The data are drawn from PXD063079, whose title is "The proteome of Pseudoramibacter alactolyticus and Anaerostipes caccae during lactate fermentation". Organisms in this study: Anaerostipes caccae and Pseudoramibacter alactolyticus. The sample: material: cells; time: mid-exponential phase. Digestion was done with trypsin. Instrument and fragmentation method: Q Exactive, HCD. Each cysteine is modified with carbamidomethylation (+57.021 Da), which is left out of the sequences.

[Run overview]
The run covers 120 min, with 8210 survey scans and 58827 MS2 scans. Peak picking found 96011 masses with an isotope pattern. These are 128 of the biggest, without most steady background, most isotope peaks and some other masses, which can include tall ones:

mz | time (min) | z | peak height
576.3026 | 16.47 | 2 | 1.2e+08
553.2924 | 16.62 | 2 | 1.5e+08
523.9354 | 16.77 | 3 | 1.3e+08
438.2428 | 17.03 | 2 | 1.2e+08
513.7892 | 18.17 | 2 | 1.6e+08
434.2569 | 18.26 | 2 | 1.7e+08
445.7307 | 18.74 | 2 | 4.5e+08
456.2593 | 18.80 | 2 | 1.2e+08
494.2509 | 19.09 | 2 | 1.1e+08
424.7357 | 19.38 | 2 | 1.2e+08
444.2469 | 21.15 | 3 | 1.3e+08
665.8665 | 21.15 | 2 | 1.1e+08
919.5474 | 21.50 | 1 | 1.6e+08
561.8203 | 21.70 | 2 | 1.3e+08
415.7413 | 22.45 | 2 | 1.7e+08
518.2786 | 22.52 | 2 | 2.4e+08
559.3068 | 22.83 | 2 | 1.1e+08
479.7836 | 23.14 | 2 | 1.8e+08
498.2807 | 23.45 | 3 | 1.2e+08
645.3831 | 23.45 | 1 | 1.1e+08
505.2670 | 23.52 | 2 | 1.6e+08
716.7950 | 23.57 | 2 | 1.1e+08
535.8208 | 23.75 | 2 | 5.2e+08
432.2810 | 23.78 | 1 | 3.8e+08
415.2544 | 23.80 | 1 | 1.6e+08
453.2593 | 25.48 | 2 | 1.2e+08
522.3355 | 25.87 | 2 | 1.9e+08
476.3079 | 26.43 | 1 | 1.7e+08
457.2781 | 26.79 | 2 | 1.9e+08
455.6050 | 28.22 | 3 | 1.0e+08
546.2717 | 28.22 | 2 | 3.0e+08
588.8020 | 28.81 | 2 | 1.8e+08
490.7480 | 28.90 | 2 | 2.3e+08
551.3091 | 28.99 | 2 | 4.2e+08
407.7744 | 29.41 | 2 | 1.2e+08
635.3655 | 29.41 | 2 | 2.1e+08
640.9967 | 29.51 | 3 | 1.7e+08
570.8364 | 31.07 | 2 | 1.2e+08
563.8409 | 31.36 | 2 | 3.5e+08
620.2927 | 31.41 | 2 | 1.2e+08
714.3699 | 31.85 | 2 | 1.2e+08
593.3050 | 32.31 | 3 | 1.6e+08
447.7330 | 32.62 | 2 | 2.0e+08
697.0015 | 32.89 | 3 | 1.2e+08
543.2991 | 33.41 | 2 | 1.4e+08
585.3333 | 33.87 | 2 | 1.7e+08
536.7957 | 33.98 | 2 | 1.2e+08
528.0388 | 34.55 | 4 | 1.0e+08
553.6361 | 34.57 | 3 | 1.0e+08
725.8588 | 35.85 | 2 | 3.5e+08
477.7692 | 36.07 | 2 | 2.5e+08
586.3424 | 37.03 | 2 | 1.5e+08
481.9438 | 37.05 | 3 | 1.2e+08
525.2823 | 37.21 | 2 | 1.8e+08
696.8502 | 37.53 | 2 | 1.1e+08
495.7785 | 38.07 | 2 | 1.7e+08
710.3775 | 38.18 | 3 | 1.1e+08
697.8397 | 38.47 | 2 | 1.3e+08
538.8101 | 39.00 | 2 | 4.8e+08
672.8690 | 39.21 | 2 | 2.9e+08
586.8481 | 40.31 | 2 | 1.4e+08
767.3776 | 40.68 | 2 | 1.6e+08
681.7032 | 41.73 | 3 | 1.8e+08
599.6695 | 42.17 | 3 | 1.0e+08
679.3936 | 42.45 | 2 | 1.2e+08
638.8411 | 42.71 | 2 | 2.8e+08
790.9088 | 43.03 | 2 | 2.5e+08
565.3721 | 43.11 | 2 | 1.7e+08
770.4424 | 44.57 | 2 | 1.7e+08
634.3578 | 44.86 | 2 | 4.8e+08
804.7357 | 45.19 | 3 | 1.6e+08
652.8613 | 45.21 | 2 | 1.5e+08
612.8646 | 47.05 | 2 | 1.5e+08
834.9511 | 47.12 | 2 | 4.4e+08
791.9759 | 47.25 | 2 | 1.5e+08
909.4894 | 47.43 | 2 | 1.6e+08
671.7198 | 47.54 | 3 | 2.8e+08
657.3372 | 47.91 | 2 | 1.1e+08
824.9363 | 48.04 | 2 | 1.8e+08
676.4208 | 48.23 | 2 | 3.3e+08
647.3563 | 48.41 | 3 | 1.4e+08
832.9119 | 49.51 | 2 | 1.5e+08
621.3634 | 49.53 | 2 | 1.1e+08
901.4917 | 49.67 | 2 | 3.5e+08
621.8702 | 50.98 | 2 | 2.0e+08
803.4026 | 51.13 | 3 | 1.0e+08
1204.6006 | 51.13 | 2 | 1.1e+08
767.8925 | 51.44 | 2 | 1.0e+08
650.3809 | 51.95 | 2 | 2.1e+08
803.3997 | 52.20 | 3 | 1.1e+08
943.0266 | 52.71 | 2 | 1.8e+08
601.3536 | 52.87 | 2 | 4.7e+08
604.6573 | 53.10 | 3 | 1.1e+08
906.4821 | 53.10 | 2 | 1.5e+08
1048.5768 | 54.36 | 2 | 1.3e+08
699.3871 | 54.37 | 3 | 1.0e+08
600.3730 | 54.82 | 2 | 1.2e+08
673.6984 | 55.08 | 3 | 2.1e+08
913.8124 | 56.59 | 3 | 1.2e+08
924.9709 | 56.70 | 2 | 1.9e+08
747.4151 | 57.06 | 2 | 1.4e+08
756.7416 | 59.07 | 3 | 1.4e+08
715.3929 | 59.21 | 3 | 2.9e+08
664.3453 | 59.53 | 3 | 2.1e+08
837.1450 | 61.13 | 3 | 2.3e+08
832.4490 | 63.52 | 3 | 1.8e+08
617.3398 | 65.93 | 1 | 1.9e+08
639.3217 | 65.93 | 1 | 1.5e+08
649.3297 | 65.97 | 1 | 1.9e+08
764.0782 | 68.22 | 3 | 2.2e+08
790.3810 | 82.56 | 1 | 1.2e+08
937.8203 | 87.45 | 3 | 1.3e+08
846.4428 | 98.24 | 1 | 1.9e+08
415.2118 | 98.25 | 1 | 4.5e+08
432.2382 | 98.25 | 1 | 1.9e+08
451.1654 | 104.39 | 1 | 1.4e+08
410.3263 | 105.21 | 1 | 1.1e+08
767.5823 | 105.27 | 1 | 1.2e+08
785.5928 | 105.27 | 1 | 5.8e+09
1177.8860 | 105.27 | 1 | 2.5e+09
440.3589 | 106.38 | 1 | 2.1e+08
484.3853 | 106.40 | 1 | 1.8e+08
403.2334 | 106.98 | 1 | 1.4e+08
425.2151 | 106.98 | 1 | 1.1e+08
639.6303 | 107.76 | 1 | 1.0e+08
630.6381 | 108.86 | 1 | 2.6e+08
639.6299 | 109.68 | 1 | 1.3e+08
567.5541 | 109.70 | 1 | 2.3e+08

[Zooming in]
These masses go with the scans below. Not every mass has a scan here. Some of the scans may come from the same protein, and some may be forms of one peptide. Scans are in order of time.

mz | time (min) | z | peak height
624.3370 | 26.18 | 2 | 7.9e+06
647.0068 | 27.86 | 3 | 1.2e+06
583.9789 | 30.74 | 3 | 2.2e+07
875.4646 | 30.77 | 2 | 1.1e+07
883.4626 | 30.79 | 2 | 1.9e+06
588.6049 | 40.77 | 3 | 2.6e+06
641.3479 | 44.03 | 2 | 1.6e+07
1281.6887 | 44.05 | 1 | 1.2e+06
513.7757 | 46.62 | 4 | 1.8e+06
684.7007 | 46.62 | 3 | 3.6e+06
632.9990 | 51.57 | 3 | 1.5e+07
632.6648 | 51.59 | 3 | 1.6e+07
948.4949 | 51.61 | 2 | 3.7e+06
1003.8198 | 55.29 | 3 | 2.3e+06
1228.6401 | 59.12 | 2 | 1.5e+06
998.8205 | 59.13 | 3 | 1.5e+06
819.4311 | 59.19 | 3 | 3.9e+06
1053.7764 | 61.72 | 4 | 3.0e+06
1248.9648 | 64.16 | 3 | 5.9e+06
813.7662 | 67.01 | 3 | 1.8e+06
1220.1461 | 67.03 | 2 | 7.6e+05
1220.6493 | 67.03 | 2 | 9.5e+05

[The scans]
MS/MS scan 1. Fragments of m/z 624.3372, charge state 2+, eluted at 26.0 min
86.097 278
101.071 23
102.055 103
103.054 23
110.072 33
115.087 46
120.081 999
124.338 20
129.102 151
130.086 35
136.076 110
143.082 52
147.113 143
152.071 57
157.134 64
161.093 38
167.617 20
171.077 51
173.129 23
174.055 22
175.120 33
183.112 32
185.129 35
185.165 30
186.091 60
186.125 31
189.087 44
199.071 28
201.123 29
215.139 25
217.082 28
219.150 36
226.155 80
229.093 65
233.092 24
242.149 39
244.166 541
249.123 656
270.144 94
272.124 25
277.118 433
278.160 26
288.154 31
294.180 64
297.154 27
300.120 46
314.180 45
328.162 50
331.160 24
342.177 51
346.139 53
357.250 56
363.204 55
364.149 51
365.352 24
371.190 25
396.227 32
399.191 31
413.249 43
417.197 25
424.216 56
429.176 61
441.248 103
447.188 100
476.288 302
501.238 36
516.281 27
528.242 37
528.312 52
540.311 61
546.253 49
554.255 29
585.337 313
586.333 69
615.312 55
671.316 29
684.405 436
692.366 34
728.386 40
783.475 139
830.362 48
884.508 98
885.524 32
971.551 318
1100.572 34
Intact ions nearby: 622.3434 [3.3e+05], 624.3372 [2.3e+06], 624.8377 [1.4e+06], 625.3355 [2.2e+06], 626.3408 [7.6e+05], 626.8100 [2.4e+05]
Likeliest peptide: FESTVVGGNIPK (prob. 0.99)
From: Elongation factor G (fusA, B0MHE9, Anaerostipes caccae)
Peaks accounted for: 86.097 immonium L/I, 102.055 immonium E, 120.081 immonium F, 129.102 y1-H2O, 130.086 y1-NH3, 147.113 y1, 161.093 int(ST-CO), 171.077 int(ST-H2O), 173.129 int(TV-CO), 183.112 int(TV-H2O), 189.087 int(ST), 199.071 int(ES-H2O), 201.123 int(TV), 217.082 int(ES), 226.155 y2-H2O, 229.093 int(GGN), 244.166 y2, 249.123 a2, 270.144 int(STV-H2O), 277.118 b2, 288.154 int(STV), 328.162 int(VGGN), 342.177 int(GGNI), 346.139 b3-H2O, 357.250 y3, 364.149 b3, 417.197 int(ESTV), 447.188 b4-H2O, 528.312 y5, 546.253 b5-H2O, 585.337 y6, 684.405 y7, 783.475 y8, 971.551 y10

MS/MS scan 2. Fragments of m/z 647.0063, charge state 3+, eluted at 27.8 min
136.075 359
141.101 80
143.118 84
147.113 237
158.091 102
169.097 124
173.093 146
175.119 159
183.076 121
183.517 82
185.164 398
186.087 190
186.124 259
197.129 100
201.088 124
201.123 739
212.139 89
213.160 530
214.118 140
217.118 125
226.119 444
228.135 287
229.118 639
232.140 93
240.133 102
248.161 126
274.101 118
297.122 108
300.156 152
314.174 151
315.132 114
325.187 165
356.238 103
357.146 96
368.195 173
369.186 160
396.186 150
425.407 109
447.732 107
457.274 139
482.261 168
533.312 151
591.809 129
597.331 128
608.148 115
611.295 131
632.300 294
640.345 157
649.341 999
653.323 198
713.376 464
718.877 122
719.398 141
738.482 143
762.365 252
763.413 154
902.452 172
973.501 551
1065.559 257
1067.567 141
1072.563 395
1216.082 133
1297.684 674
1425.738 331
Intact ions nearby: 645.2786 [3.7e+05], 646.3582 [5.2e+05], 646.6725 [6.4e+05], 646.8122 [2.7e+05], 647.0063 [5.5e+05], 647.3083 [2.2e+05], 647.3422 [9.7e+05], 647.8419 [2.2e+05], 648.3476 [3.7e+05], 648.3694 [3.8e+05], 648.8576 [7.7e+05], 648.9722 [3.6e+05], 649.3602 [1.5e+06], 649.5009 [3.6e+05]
Likeliest peptide: VEANVGAPQVAYKESFTK selected as M+1 (prob. 0.99)
From: Elongation factor G (fusA, B0MHE9, Anaerostipes caccae)
Peaks accounted for: 136.075 immonium Y, 141.101 int(AP-CO), 147.113 y1, 158.091 int(AN-CO), 169.097 int(AP), 173.093 int(EA-CO), 183.076 int(EA-H2O), 186.087 int(AN), 186.124 int(NV-CO), 201.088 int(EA), 201.123 a2, 214.118 int(NV), 226.119 int(PQ), 228.135 int(QV), 229.118 b2, 248.161 y2, 297.122 int(EAN-H2O), 300.156 b3, 315.132 int(EAN), 325.187 int(PQV), 396.186 b4-H2O, 482.261 y4, 591.809 y10-H2O²⁺, 611.295 y5, 640.345 y11-H2O²⁺, 649.341 y11²⁺, 713.376 y13²⁺, 902.452 y7, 973.501 y8, 1072.563 y9, 1297.684 y11, 1425.738 y13

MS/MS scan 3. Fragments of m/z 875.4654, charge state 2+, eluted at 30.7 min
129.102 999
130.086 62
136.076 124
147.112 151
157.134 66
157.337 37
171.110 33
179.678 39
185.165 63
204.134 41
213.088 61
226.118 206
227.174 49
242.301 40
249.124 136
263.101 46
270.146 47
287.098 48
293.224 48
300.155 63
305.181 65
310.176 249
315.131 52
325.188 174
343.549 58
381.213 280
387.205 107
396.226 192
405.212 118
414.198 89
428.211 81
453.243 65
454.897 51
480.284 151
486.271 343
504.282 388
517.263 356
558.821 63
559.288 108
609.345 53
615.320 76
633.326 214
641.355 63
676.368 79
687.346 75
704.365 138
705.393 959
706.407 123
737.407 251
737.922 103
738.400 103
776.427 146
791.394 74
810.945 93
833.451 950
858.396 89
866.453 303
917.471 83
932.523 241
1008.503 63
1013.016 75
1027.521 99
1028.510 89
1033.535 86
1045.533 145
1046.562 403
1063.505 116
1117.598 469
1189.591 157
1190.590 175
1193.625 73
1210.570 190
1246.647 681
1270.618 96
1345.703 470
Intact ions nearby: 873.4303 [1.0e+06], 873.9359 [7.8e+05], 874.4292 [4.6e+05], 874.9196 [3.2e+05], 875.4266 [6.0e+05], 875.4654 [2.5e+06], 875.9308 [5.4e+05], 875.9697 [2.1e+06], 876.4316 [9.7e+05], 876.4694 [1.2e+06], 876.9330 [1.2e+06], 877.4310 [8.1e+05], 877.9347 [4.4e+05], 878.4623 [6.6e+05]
Likeliest peptide: EFKVEANVGAPQVAYK (prob. 0.99)
From: Elongation factor G (fusA, B0MHE9, Anaerostipes caccae)
Peaks accounted for: 129.102 y1-H2O, 130.086 y1-NH3, 136.076 immonium Y, 147.112 y1, 226.118 int(PQ), 249.124 a2, 300.155 int(VEA), 310.176 y2, 315.131 int(EAN), 325.188 int(PQV), 381.213 y3, 387.205 b3-H2O, 396.226 int(APQV), 405.212 b3, 414.198 int(VEAN), 480.284 y4, 486.271 b4-H2O, 504.282 b4, 559.288 int(PQVAY), 615.320 b5-H2O, 633.326 b5, 676.368 a6, 704.365 b6, 705.393 y6, 737.407 y14²⁺, 776.427 y7, 810.945 y15²⁺, 833.451 y8, 866.453 prec-H2O²⁺, 917.471 b8, 932.523 y9, 1027.521 b10-H2O, 1028.510 b10-NH3, 1045.533 b10, 1046.562 y10, 1117.598 y11, 1246.647 y12, 1345.703 y13

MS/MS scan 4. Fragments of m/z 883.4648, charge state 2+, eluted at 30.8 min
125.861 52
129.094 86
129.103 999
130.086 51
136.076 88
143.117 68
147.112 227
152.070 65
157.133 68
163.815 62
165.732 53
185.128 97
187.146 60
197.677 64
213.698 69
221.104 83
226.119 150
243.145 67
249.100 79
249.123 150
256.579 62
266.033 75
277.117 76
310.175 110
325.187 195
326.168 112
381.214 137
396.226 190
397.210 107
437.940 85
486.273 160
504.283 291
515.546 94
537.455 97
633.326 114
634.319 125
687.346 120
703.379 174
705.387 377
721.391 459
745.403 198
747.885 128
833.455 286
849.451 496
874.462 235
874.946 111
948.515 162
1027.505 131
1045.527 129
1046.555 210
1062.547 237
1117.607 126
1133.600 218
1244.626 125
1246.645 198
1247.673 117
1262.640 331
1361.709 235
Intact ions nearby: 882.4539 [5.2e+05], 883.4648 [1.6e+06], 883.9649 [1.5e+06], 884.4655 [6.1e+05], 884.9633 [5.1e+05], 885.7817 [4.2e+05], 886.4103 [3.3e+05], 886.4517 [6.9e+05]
Compared with scan 3, the neutral mass is about 16.00 Da heavier. Shared peaks include that scan's b4, b5, b10, y1, y2 and y3. Shifted by that mass: that scan's y6 to 721.391, y8 to 849.451, y9 to 948.515, y10 to 1062.547, y11 to 1133.600.
Likeliest peptide: EFKVEANVGAP(ox)QVAYK (prob. 0.70)
From: Elongation factor G (fusA, B0MHE9, Anaerostipes caccae), if the peptide is right
Peaks accounted for: 129.103 y1-H2O, 130.086 y1-NH3, 136.076 immonium Y, 147.112 y1, 249.123 a2, 277.117 b2, 310.175 y2, 381.214 y3, 486.273 b4-H2O, 504.283 b4, 633.326 b5, 687.346 b6-NH3, 721.391 y6, 745.403 y14²⁺, 849.451 y8, 874.462 prec-H2O²⁺, 874.946 prec-NH3²⁺, 948.515 y9, 1027.505 b10-H2O, 1045.527 b10, 1062.547 y10, 1133.600 y11, 1244.626 y12-H2O, 1262.640 y12, 1361.709 y13

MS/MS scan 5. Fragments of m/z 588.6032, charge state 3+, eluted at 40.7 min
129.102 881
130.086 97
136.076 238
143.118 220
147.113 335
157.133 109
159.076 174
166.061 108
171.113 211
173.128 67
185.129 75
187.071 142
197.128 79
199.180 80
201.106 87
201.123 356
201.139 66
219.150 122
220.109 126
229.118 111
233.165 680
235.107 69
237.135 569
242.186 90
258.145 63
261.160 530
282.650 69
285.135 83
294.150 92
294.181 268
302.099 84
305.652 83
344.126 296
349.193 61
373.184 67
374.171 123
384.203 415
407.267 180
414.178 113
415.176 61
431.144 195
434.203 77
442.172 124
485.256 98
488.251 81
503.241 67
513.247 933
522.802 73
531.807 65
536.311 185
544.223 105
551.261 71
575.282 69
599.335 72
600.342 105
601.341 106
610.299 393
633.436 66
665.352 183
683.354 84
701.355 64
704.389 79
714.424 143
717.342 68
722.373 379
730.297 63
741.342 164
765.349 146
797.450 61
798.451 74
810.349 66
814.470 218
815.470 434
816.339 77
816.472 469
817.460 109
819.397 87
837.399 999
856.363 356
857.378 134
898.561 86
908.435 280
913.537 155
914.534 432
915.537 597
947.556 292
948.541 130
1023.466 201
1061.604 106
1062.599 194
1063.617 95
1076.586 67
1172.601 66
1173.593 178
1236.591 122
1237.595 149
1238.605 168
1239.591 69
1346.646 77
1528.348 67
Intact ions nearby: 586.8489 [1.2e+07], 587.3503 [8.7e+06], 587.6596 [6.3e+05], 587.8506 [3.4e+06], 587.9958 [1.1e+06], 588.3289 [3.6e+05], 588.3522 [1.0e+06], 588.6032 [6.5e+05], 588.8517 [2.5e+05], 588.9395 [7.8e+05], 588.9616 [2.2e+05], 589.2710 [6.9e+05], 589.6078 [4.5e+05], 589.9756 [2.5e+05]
Likeliest peptide: VHFEPMDAN(deam)GEELFK (prob. 0.99)
From: Elongation factor G (fusA, B0MHE9, Anaerostipes caccae)
Peaks accounted for: 129.102 y1-H2O, 130.086 y1-NH3, 147.113 y1, 237.135 b2, 294.181 y2, 302.099 int(DAN(deam)), 305.652 b5²⁺, 344.126 int(PMD), 374.171 int(FEP), 384.203 b3, 407.267 y3, 414.178 int(HFE), 431.144 int(N(deam)GEE), 513.247 b4, 536.311 y4, 610.299 b5, 665.352 y5, 722.373 y6, 741.342 b6, 819.397 y7-H2O, 837.399 y7, 856.363 b7, 908.435 y8, 1023.466 y9

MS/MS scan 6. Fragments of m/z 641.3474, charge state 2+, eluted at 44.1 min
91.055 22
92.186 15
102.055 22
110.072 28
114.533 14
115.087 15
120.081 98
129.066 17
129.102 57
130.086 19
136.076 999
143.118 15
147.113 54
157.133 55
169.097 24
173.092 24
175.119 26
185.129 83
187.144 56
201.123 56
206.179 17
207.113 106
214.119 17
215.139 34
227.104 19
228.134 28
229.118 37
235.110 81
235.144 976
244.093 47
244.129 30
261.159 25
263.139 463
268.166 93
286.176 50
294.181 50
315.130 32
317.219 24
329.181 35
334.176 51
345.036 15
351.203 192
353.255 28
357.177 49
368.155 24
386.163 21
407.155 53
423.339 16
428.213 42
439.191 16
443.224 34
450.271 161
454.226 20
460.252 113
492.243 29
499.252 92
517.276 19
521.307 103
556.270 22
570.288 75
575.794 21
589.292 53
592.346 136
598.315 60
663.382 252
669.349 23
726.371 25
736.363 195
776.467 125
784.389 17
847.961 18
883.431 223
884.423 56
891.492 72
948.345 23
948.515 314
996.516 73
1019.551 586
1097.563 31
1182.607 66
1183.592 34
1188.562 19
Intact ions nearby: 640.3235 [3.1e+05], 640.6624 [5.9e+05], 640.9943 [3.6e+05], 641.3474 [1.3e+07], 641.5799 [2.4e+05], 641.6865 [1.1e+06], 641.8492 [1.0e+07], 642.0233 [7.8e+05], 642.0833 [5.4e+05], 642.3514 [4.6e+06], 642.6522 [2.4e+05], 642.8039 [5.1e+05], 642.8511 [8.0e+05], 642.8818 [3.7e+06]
Likeliest peptide: VYAGDIAAAVGFK (prob. 0.99)
From: Elongation factor G (fusA, B0MHE9, Anaerostipes caccae)
Peaks accounted for: 120.081 immonium F, 129.066 int(AG), 129.102 y1-H2O, 130.086 y1-NH3, 136.076 immonium Y, 147.113 y1, 157.133 int(IA-CO), 185.129 int(IA), 201.123 int(DI-CO), 207.113 int(YA-CO), 214.119 int(AAA), 228.134 int(AVG), 229.118 int(DI), 235.110 int(YA), 235.144 a2, 244.093 int(AGD), 263.139 b2, 294.181 y2, 334.176 b3, 351.203 y3, 357.177 int(AGDI), 407.155 int(YAGD), 450.271 y4, 521.307 y5, 592.346 y6, 663.382 y7, 776.467 y8, 891.492 y9, 948.515 y10, 1019.551 y11, 1182.607 y12

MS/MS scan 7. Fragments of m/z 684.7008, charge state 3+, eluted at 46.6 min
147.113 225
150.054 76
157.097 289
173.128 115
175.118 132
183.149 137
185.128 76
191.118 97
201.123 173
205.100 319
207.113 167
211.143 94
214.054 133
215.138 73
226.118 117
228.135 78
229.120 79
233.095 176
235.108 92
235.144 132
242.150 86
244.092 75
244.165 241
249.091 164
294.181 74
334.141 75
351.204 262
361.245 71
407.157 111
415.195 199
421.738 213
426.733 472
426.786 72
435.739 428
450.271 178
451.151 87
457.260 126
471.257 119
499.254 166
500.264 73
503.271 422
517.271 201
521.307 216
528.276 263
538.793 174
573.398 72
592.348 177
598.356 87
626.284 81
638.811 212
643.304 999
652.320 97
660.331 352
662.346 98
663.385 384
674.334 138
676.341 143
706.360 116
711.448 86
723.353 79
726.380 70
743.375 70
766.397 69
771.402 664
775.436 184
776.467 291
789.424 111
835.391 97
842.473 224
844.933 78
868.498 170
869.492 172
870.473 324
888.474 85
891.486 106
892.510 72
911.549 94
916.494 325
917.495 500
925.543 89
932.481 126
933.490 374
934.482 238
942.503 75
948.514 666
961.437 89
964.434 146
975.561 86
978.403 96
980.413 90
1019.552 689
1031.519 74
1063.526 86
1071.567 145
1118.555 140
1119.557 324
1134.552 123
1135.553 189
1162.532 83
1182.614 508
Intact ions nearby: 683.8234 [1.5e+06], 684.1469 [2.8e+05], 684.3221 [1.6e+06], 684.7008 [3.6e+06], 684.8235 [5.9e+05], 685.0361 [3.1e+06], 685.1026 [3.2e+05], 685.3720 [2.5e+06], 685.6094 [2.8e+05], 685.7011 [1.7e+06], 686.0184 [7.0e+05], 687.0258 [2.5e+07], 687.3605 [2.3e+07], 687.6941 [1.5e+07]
Against scan 6, this peptide measures about 770.40 Da heavier. The peaks in common include scan 6's y5, y6, y7, y8, y9, y10, y11 and y12.
Likeliest peptide: REELDKVYAGDIAAAVGFK (prob. 0.99)
From: Elongation factor G (fusA, B0MHE9, Anaerostipes caccae)
Peaks accounted for: 147.113 y1, 157.097 int(VG), 185.128 int(IA), 201.123 int(LD-CO), 207.113 int(YA-CO), 228.135 int(AVG), 229.120 int(LD), 235.108 int(YA), 242.150 int(AAV), 244.092 int(AGD), 294.181 y2, 351.204 y3, 407.157 int(YAGD), 415.195 b3, 426.733 b7-H2O²⁺, 435.739 b7²⁺, 450.271 y4, 517.271 b8²⁺, 521.307 y5, 528.276 b4, 592.348 y6, 626.284 b5-NH3, 638.811 b11²⁺, 643.304 b5, 663.385 y7, 766.397 b14²⁺, 771.402 b6, 776.467 y8, 842.473 a7, 870.473 b7, 891.486 y9, 948.514 y10, 1019.552 y11, 1182.614 y12

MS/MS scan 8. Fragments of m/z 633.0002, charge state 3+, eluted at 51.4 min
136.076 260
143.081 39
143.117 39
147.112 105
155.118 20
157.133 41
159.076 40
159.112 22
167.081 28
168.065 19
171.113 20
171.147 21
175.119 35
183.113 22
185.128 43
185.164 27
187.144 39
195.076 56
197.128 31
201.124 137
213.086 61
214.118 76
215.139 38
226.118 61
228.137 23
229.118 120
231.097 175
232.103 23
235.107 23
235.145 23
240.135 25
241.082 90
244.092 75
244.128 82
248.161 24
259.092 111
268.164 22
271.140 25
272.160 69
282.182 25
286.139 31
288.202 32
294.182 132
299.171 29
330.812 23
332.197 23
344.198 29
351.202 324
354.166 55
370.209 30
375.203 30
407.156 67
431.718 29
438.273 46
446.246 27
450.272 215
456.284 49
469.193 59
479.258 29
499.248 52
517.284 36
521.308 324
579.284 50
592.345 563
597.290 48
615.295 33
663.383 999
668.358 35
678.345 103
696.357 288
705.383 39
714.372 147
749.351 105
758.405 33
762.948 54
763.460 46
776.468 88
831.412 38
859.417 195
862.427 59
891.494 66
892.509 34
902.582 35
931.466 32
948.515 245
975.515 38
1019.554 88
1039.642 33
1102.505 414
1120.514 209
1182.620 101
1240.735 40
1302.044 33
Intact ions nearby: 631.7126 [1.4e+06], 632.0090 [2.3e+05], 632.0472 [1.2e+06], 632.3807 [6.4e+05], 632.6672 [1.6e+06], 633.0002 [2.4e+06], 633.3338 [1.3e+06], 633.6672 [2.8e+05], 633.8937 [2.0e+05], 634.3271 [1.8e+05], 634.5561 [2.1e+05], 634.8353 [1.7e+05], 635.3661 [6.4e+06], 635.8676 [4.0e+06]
Likeliest peptide: EELDKVYAGDIAAAVGFK selected as M+1 (prob. 0.99)
From: Elongation factor G (fusA, B0MHE9, Anaerostipes caccae)
Peaks accounted for: 136.076 immonium Y, 143.081 int(AA), 143.117 int(AV-CO), 147.112 y1, 157.133 int(IA-CO), 171.113 int(AV), 185.128 int(IA), 201.124 int(LD-CO), 214.118 int(AAA), 229.118 int(LD), 231.097 a2, 235.107 int(YA), 241.082 b2-H2O, 244.092 int(AGD), 244.128 int(DK), 259.092 b2, 286.139 int(GDI), 294.182 y2, 299.171 int(AAVG), 332.197 y7²⁺, 351.202 y3, 354.166 b3-H2O, 375.203 int(AVGF), 407.156 int(YAGD), 446.246 y9²⁺, 450.272 y4, 456.284 int(LDKV), 469.193 b4-H2O, 521.308 y5, 592.345 y6, 597.290 b5-H2O, 615.295 b5, 663.383 y7, 696.357 b6-H2O, 714.372 b6, 776.468 y8, 859.417 b7-H2O, 891.494 y9, 948.515 y10, 1019.554 y11, 1102.505 b10-H2O, 1120.514 b10, 1182.620 y12

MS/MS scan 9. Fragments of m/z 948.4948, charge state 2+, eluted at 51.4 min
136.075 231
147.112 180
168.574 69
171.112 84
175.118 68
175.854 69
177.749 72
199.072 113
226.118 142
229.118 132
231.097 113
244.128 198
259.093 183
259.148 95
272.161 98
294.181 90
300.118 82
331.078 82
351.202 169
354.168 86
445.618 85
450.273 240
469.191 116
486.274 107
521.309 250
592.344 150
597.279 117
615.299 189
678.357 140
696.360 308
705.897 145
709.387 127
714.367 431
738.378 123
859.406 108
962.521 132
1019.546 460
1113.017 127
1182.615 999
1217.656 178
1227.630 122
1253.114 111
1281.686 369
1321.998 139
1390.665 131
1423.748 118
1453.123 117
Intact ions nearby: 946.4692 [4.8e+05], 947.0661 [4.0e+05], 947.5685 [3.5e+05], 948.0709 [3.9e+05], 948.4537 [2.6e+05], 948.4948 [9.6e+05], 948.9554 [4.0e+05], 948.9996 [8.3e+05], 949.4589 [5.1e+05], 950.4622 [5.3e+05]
Relative to scan 7, the neutral mass is about 156.11 Da lighter. Recurring here: scan 7's y1, y2, y3, y4, y5, y6, y11 and y12. Shifted by that mass: that scan's b3 to 259.093 (b2 here), b6 to 615.299 (b5 here), b7 to 714.367 (b6 here).
Likeliest peptide: EELDKVYAGDIAAAVGFK (prob. 0.99)
From: Elongation factor G (fusA, B0MHE9, Anaerostipes caccae)
Peaks accounted for: 136.075 immonium Y, 147.112 y1, 171.112 int(AV), 229.118 int(LD), 231.097 a2, 244.128 int(DK), 259.093 b2, 294.181 y2, 351.202 y3, 354.168 b3-H2O, 450.273 y4, 469.191 b4-H2O, 521.309 y5, 592.344 y6, 615.299 b5, 696.360 b6-H2O, 714.367 b6, 1019.546 y11, 1182.615 y12, 1281.686 y13

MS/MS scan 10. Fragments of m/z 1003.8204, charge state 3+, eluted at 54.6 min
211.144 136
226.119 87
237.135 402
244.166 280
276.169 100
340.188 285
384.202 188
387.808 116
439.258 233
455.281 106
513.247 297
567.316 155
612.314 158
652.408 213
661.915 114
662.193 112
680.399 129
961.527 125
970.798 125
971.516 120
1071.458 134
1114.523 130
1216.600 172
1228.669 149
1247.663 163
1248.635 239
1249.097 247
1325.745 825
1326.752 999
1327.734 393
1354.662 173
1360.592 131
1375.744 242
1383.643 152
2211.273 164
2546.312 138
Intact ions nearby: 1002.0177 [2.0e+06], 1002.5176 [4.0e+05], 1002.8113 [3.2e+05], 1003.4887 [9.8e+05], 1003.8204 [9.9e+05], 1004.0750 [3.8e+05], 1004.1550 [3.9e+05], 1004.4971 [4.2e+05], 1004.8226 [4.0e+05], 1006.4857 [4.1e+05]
Likeliest peptide: VHFEPM(ox)DAN(deam)GEELFKFESTVVGGNIPK selected as M+1 (prob. 0.55)
From: Elongation factor G (fusA, B0MHE9, Anaerostipes caccae), if the peptide is right
Peaks accounted for: 237.135 b2, 244.166 y2, 384.202 b3, 513.247 b4, 1247.663 y12, 1375.744 y13

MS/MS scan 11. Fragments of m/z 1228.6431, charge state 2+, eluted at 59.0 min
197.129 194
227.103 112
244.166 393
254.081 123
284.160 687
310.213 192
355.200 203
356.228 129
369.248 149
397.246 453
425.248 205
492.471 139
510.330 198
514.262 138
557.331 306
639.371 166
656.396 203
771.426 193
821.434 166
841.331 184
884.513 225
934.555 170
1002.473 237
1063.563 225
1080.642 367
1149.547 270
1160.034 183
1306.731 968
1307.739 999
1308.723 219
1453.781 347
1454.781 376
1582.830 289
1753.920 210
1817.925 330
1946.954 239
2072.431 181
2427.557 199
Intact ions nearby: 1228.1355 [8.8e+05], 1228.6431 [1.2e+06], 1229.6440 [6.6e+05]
Likeliest peptide: SPVILESM(ox)EFPEPVIDVAIEPK selected as M+1 (prob. 0.99)
From: Elongation factor G (fusA, B0MHE9, Anaerostipes caccae)
Peaks accounted for: 197.129 int(PV), 227.103 int(PE), 244.166 y2, 284.160 b3, 310.213 int(PVI), 355.200 y3-H2O, 369.248 a4, 397.246 b4, 510.330 b5, 557.331 y5, 639.371 b6, 656.396 y6, 771.426 y7, 884.513 y8, 1002.473 b9, 1080.642 y10, 1149.547 b10, 1306.731 y12, 1307.739 y12 isotope, 1453.781 y13, 1454.781 y13 isotope, 1582.830 y14

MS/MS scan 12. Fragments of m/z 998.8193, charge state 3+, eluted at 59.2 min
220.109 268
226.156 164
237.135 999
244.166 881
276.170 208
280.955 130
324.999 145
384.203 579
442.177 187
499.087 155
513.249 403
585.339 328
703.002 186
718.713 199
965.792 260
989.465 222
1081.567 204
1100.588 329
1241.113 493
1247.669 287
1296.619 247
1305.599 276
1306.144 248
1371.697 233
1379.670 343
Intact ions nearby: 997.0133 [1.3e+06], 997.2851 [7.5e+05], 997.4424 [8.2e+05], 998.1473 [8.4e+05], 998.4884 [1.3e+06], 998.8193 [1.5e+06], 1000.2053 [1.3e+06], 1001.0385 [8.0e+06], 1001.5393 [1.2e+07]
Likeliest peptide: VHFEPMDAN(deam)GEELFKFESTVVGGNIPK selected as M+2 (prob. 0.85)
From: Elongation factor G (fusA, B0MHE9, Anaerostipes caccae)
Peaks accounted for: 226.156 y2-H2O, 237.135 b2, 244.166 y2, 276.170 int(FK), 384.203 b3, 513.249 b4, 585.339 y6, 1100.588 y11, 1247.669 y12, 1296.619 y24-NH3²⁺

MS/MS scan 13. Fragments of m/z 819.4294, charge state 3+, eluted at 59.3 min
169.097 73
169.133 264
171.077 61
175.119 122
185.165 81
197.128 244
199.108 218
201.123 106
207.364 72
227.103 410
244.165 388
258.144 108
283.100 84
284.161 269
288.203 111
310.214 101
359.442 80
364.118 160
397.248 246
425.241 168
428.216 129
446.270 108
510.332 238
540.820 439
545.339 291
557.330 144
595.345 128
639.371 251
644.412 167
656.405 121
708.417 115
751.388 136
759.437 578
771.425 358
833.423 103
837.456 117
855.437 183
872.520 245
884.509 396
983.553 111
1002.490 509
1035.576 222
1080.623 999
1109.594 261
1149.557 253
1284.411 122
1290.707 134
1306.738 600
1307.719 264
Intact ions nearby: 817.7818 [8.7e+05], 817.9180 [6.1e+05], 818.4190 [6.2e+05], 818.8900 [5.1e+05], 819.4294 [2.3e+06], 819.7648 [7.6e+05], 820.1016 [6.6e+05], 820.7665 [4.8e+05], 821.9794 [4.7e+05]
Likeliest peptide: SPVILESM(ox)EFPEPVIDVAIEPK selected as M+1 (prob. 0.99)
From: Elongation factor G (fusA, B0MHE9, Anaerostipes caccae)
Peaks accounted for: 169.133 int(PV-CO), 197.128 int(PV), 199.108 int(PE-CO), 227.103 int(PE), 244.165 y2, 284.161 b3, 310.214 int(PVI), 364.118 int(ESM(ox)), 397.248 b4, 425.241 int(PVID), 510.332 b5, 540.820 y10²⁺, 557.330 y5, 595.345 int(PVIDVA), 639.371 b6, 656.405 y6, 771.425 y7, 855.437 b8-H2O, 884.509 y8, 1002.490 b9, 1080.623 y10, 1149.557 b10, 1306.738 y12

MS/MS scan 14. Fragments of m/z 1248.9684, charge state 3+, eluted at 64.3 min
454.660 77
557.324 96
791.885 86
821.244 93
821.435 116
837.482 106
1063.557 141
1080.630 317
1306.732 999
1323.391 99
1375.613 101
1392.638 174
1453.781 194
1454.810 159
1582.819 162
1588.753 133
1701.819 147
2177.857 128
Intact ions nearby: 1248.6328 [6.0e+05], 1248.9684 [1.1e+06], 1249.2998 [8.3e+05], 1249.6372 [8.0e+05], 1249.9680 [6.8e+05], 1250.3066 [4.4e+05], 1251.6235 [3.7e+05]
Likeliest peptide: ITATGDTICDEKSPVILESMEFPEPVIDVAIEPK selected as M+1 (prob. 0.60)
From: Elongation factor G (fusA, B0MHE9, Anaerostipes caccae), if the peptide is right
Peaks accounted for: 557.324 y5, 1080.630 y10, 1306.732 y12, 1375.613 b13-NH3, 1392.638 b13, 1453.781 y13, 1582.819 y14, 1588.753 b15, 1701.819 b16

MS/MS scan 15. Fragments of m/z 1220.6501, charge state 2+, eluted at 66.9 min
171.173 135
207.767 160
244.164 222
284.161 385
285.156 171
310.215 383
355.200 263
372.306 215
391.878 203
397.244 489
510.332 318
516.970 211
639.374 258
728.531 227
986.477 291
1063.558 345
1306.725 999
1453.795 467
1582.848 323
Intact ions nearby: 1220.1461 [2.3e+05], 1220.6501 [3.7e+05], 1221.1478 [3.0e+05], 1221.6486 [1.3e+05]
Likeliest peptide: SPVILESMEFPEPVIDVAIEPK selected as M+1 (prob. 0.90)
From: Elongation factor G (fusA, B0MHE9, Anaerostipes caccae)
Peaks accounted for: 244.164 y2, 284.161 b3, 310.215 int(PVI), 355.200 y3-H2O, 397.244 b4, 510.332 b5, 639.374 b6, 986.477 b9, 1306.725 y12, 1453.795 y13, 1582.848 y14

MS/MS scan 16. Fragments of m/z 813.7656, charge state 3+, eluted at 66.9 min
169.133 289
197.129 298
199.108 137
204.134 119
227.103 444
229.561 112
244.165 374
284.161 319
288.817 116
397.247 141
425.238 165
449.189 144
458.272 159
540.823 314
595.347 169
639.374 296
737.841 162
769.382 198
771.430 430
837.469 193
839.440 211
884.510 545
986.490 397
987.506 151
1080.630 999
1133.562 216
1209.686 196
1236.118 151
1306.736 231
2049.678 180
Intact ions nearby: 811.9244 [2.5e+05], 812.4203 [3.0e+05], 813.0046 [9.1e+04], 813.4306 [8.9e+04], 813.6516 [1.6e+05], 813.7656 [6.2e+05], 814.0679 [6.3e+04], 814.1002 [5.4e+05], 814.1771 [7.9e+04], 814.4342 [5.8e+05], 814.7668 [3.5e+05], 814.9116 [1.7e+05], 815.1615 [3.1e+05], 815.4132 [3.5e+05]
Likeliest peptide: SPVILESMEFPEPVIDVAIEPK (prob. 0.90)
From: Elongation factor G (fusA, B0MHE9, Anaerostipes caccae)
Peaks accounted for: 169.133 int(PV-CO), 197.129 int(PV), 199.108 int(PE-CO), 227.103 int(PE), 244.165 y2, 284.161 b3, 397.247 b4, 540.823 y10²⁺, 595.347 int(PVIDVA), 639.374 b6, 771.430 y7, 839.440 b8-H2O, 884.510 y8, 986.490 b9, 1080.630 y10, 1133.562 b10, 1209.686 y11, 1306.736 y12

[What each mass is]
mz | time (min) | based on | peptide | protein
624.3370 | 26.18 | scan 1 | FESTVVGGNIPK | fusA
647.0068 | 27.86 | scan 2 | VEANVGAPQVAYKESFTK selected as M+1 | fusA
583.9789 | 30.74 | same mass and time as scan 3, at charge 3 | EFKVEANVGAPQVAYK | fusA
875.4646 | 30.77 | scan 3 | EFKVEANVGAPQVAYK | fusA
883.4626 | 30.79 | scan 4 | EFKVEANVGAP(ox)QVAYK (uncertain) | fusA, if the peptide is right
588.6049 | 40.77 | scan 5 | VHFEPMDAN(deam)GEELFK | fusA
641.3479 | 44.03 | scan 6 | VYAGDIAAAVGFK | fusA
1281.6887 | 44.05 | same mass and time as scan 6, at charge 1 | VYAGDIAAAVGFK | fusA
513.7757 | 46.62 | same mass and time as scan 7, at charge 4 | REELDKVYAGDIAAAVGFK | fusA
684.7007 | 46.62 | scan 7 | REELDKVYAGDIAAAVGFK | fusA
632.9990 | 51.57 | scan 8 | EELDKVYAGDIAAAVGFK selected as M+1 | fusA
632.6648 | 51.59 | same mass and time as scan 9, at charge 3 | EELDKVYAGDIAAAVGFK | fusA
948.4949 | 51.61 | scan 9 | EELDKVYAGDIAAAVGFK | fusA
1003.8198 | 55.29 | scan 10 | VHFEPM(ox)DAN(deam)GEELFKFESTVVGGNIPK selected as M+1 (uncertain) | fusA, if the peptide is right
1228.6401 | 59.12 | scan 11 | SPVILESM(ox)EFPEPVIDVAIEPK selected as M+1 | fusA
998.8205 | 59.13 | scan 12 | VHFEPMDAN(deam)GEELFKFESTVVGGNIPK selected as M+2 | fusA
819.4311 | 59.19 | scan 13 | SPVILESM(ox)EFPEPVIDVAIEPK selected as M+1 | fusA
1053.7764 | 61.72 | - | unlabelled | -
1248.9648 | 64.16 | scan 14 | ITATGDTICDEKSPVILESMEFPEPVIDVAIEPK selected as M+1 (uncertain) | fusA, if the peptide is right
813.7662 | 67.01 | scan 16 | SPVILESMEFPEPVIDVAIEPK | fusA
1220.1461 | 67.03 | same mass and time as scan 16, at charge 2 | SPVILESMEFPEPVIDVAIEPK | fusA
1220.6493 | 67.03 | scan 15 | SPVILESMEFPEPVIDVAIEPK selected as M+1 | fusA

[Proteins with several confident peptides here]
- Scans 1, 2, 3, 5, 6, 7, 8, 9, 11, 12, 13, 15 and 16: 9 peptides of Elongation factor G (fusA, B0MHE9, Anaerostipes caccae). These scans cover residues 358-376, 389-410, 463-483 and 506-532 of its 689 residues. Scans 4, 10 and 14 may belong here too.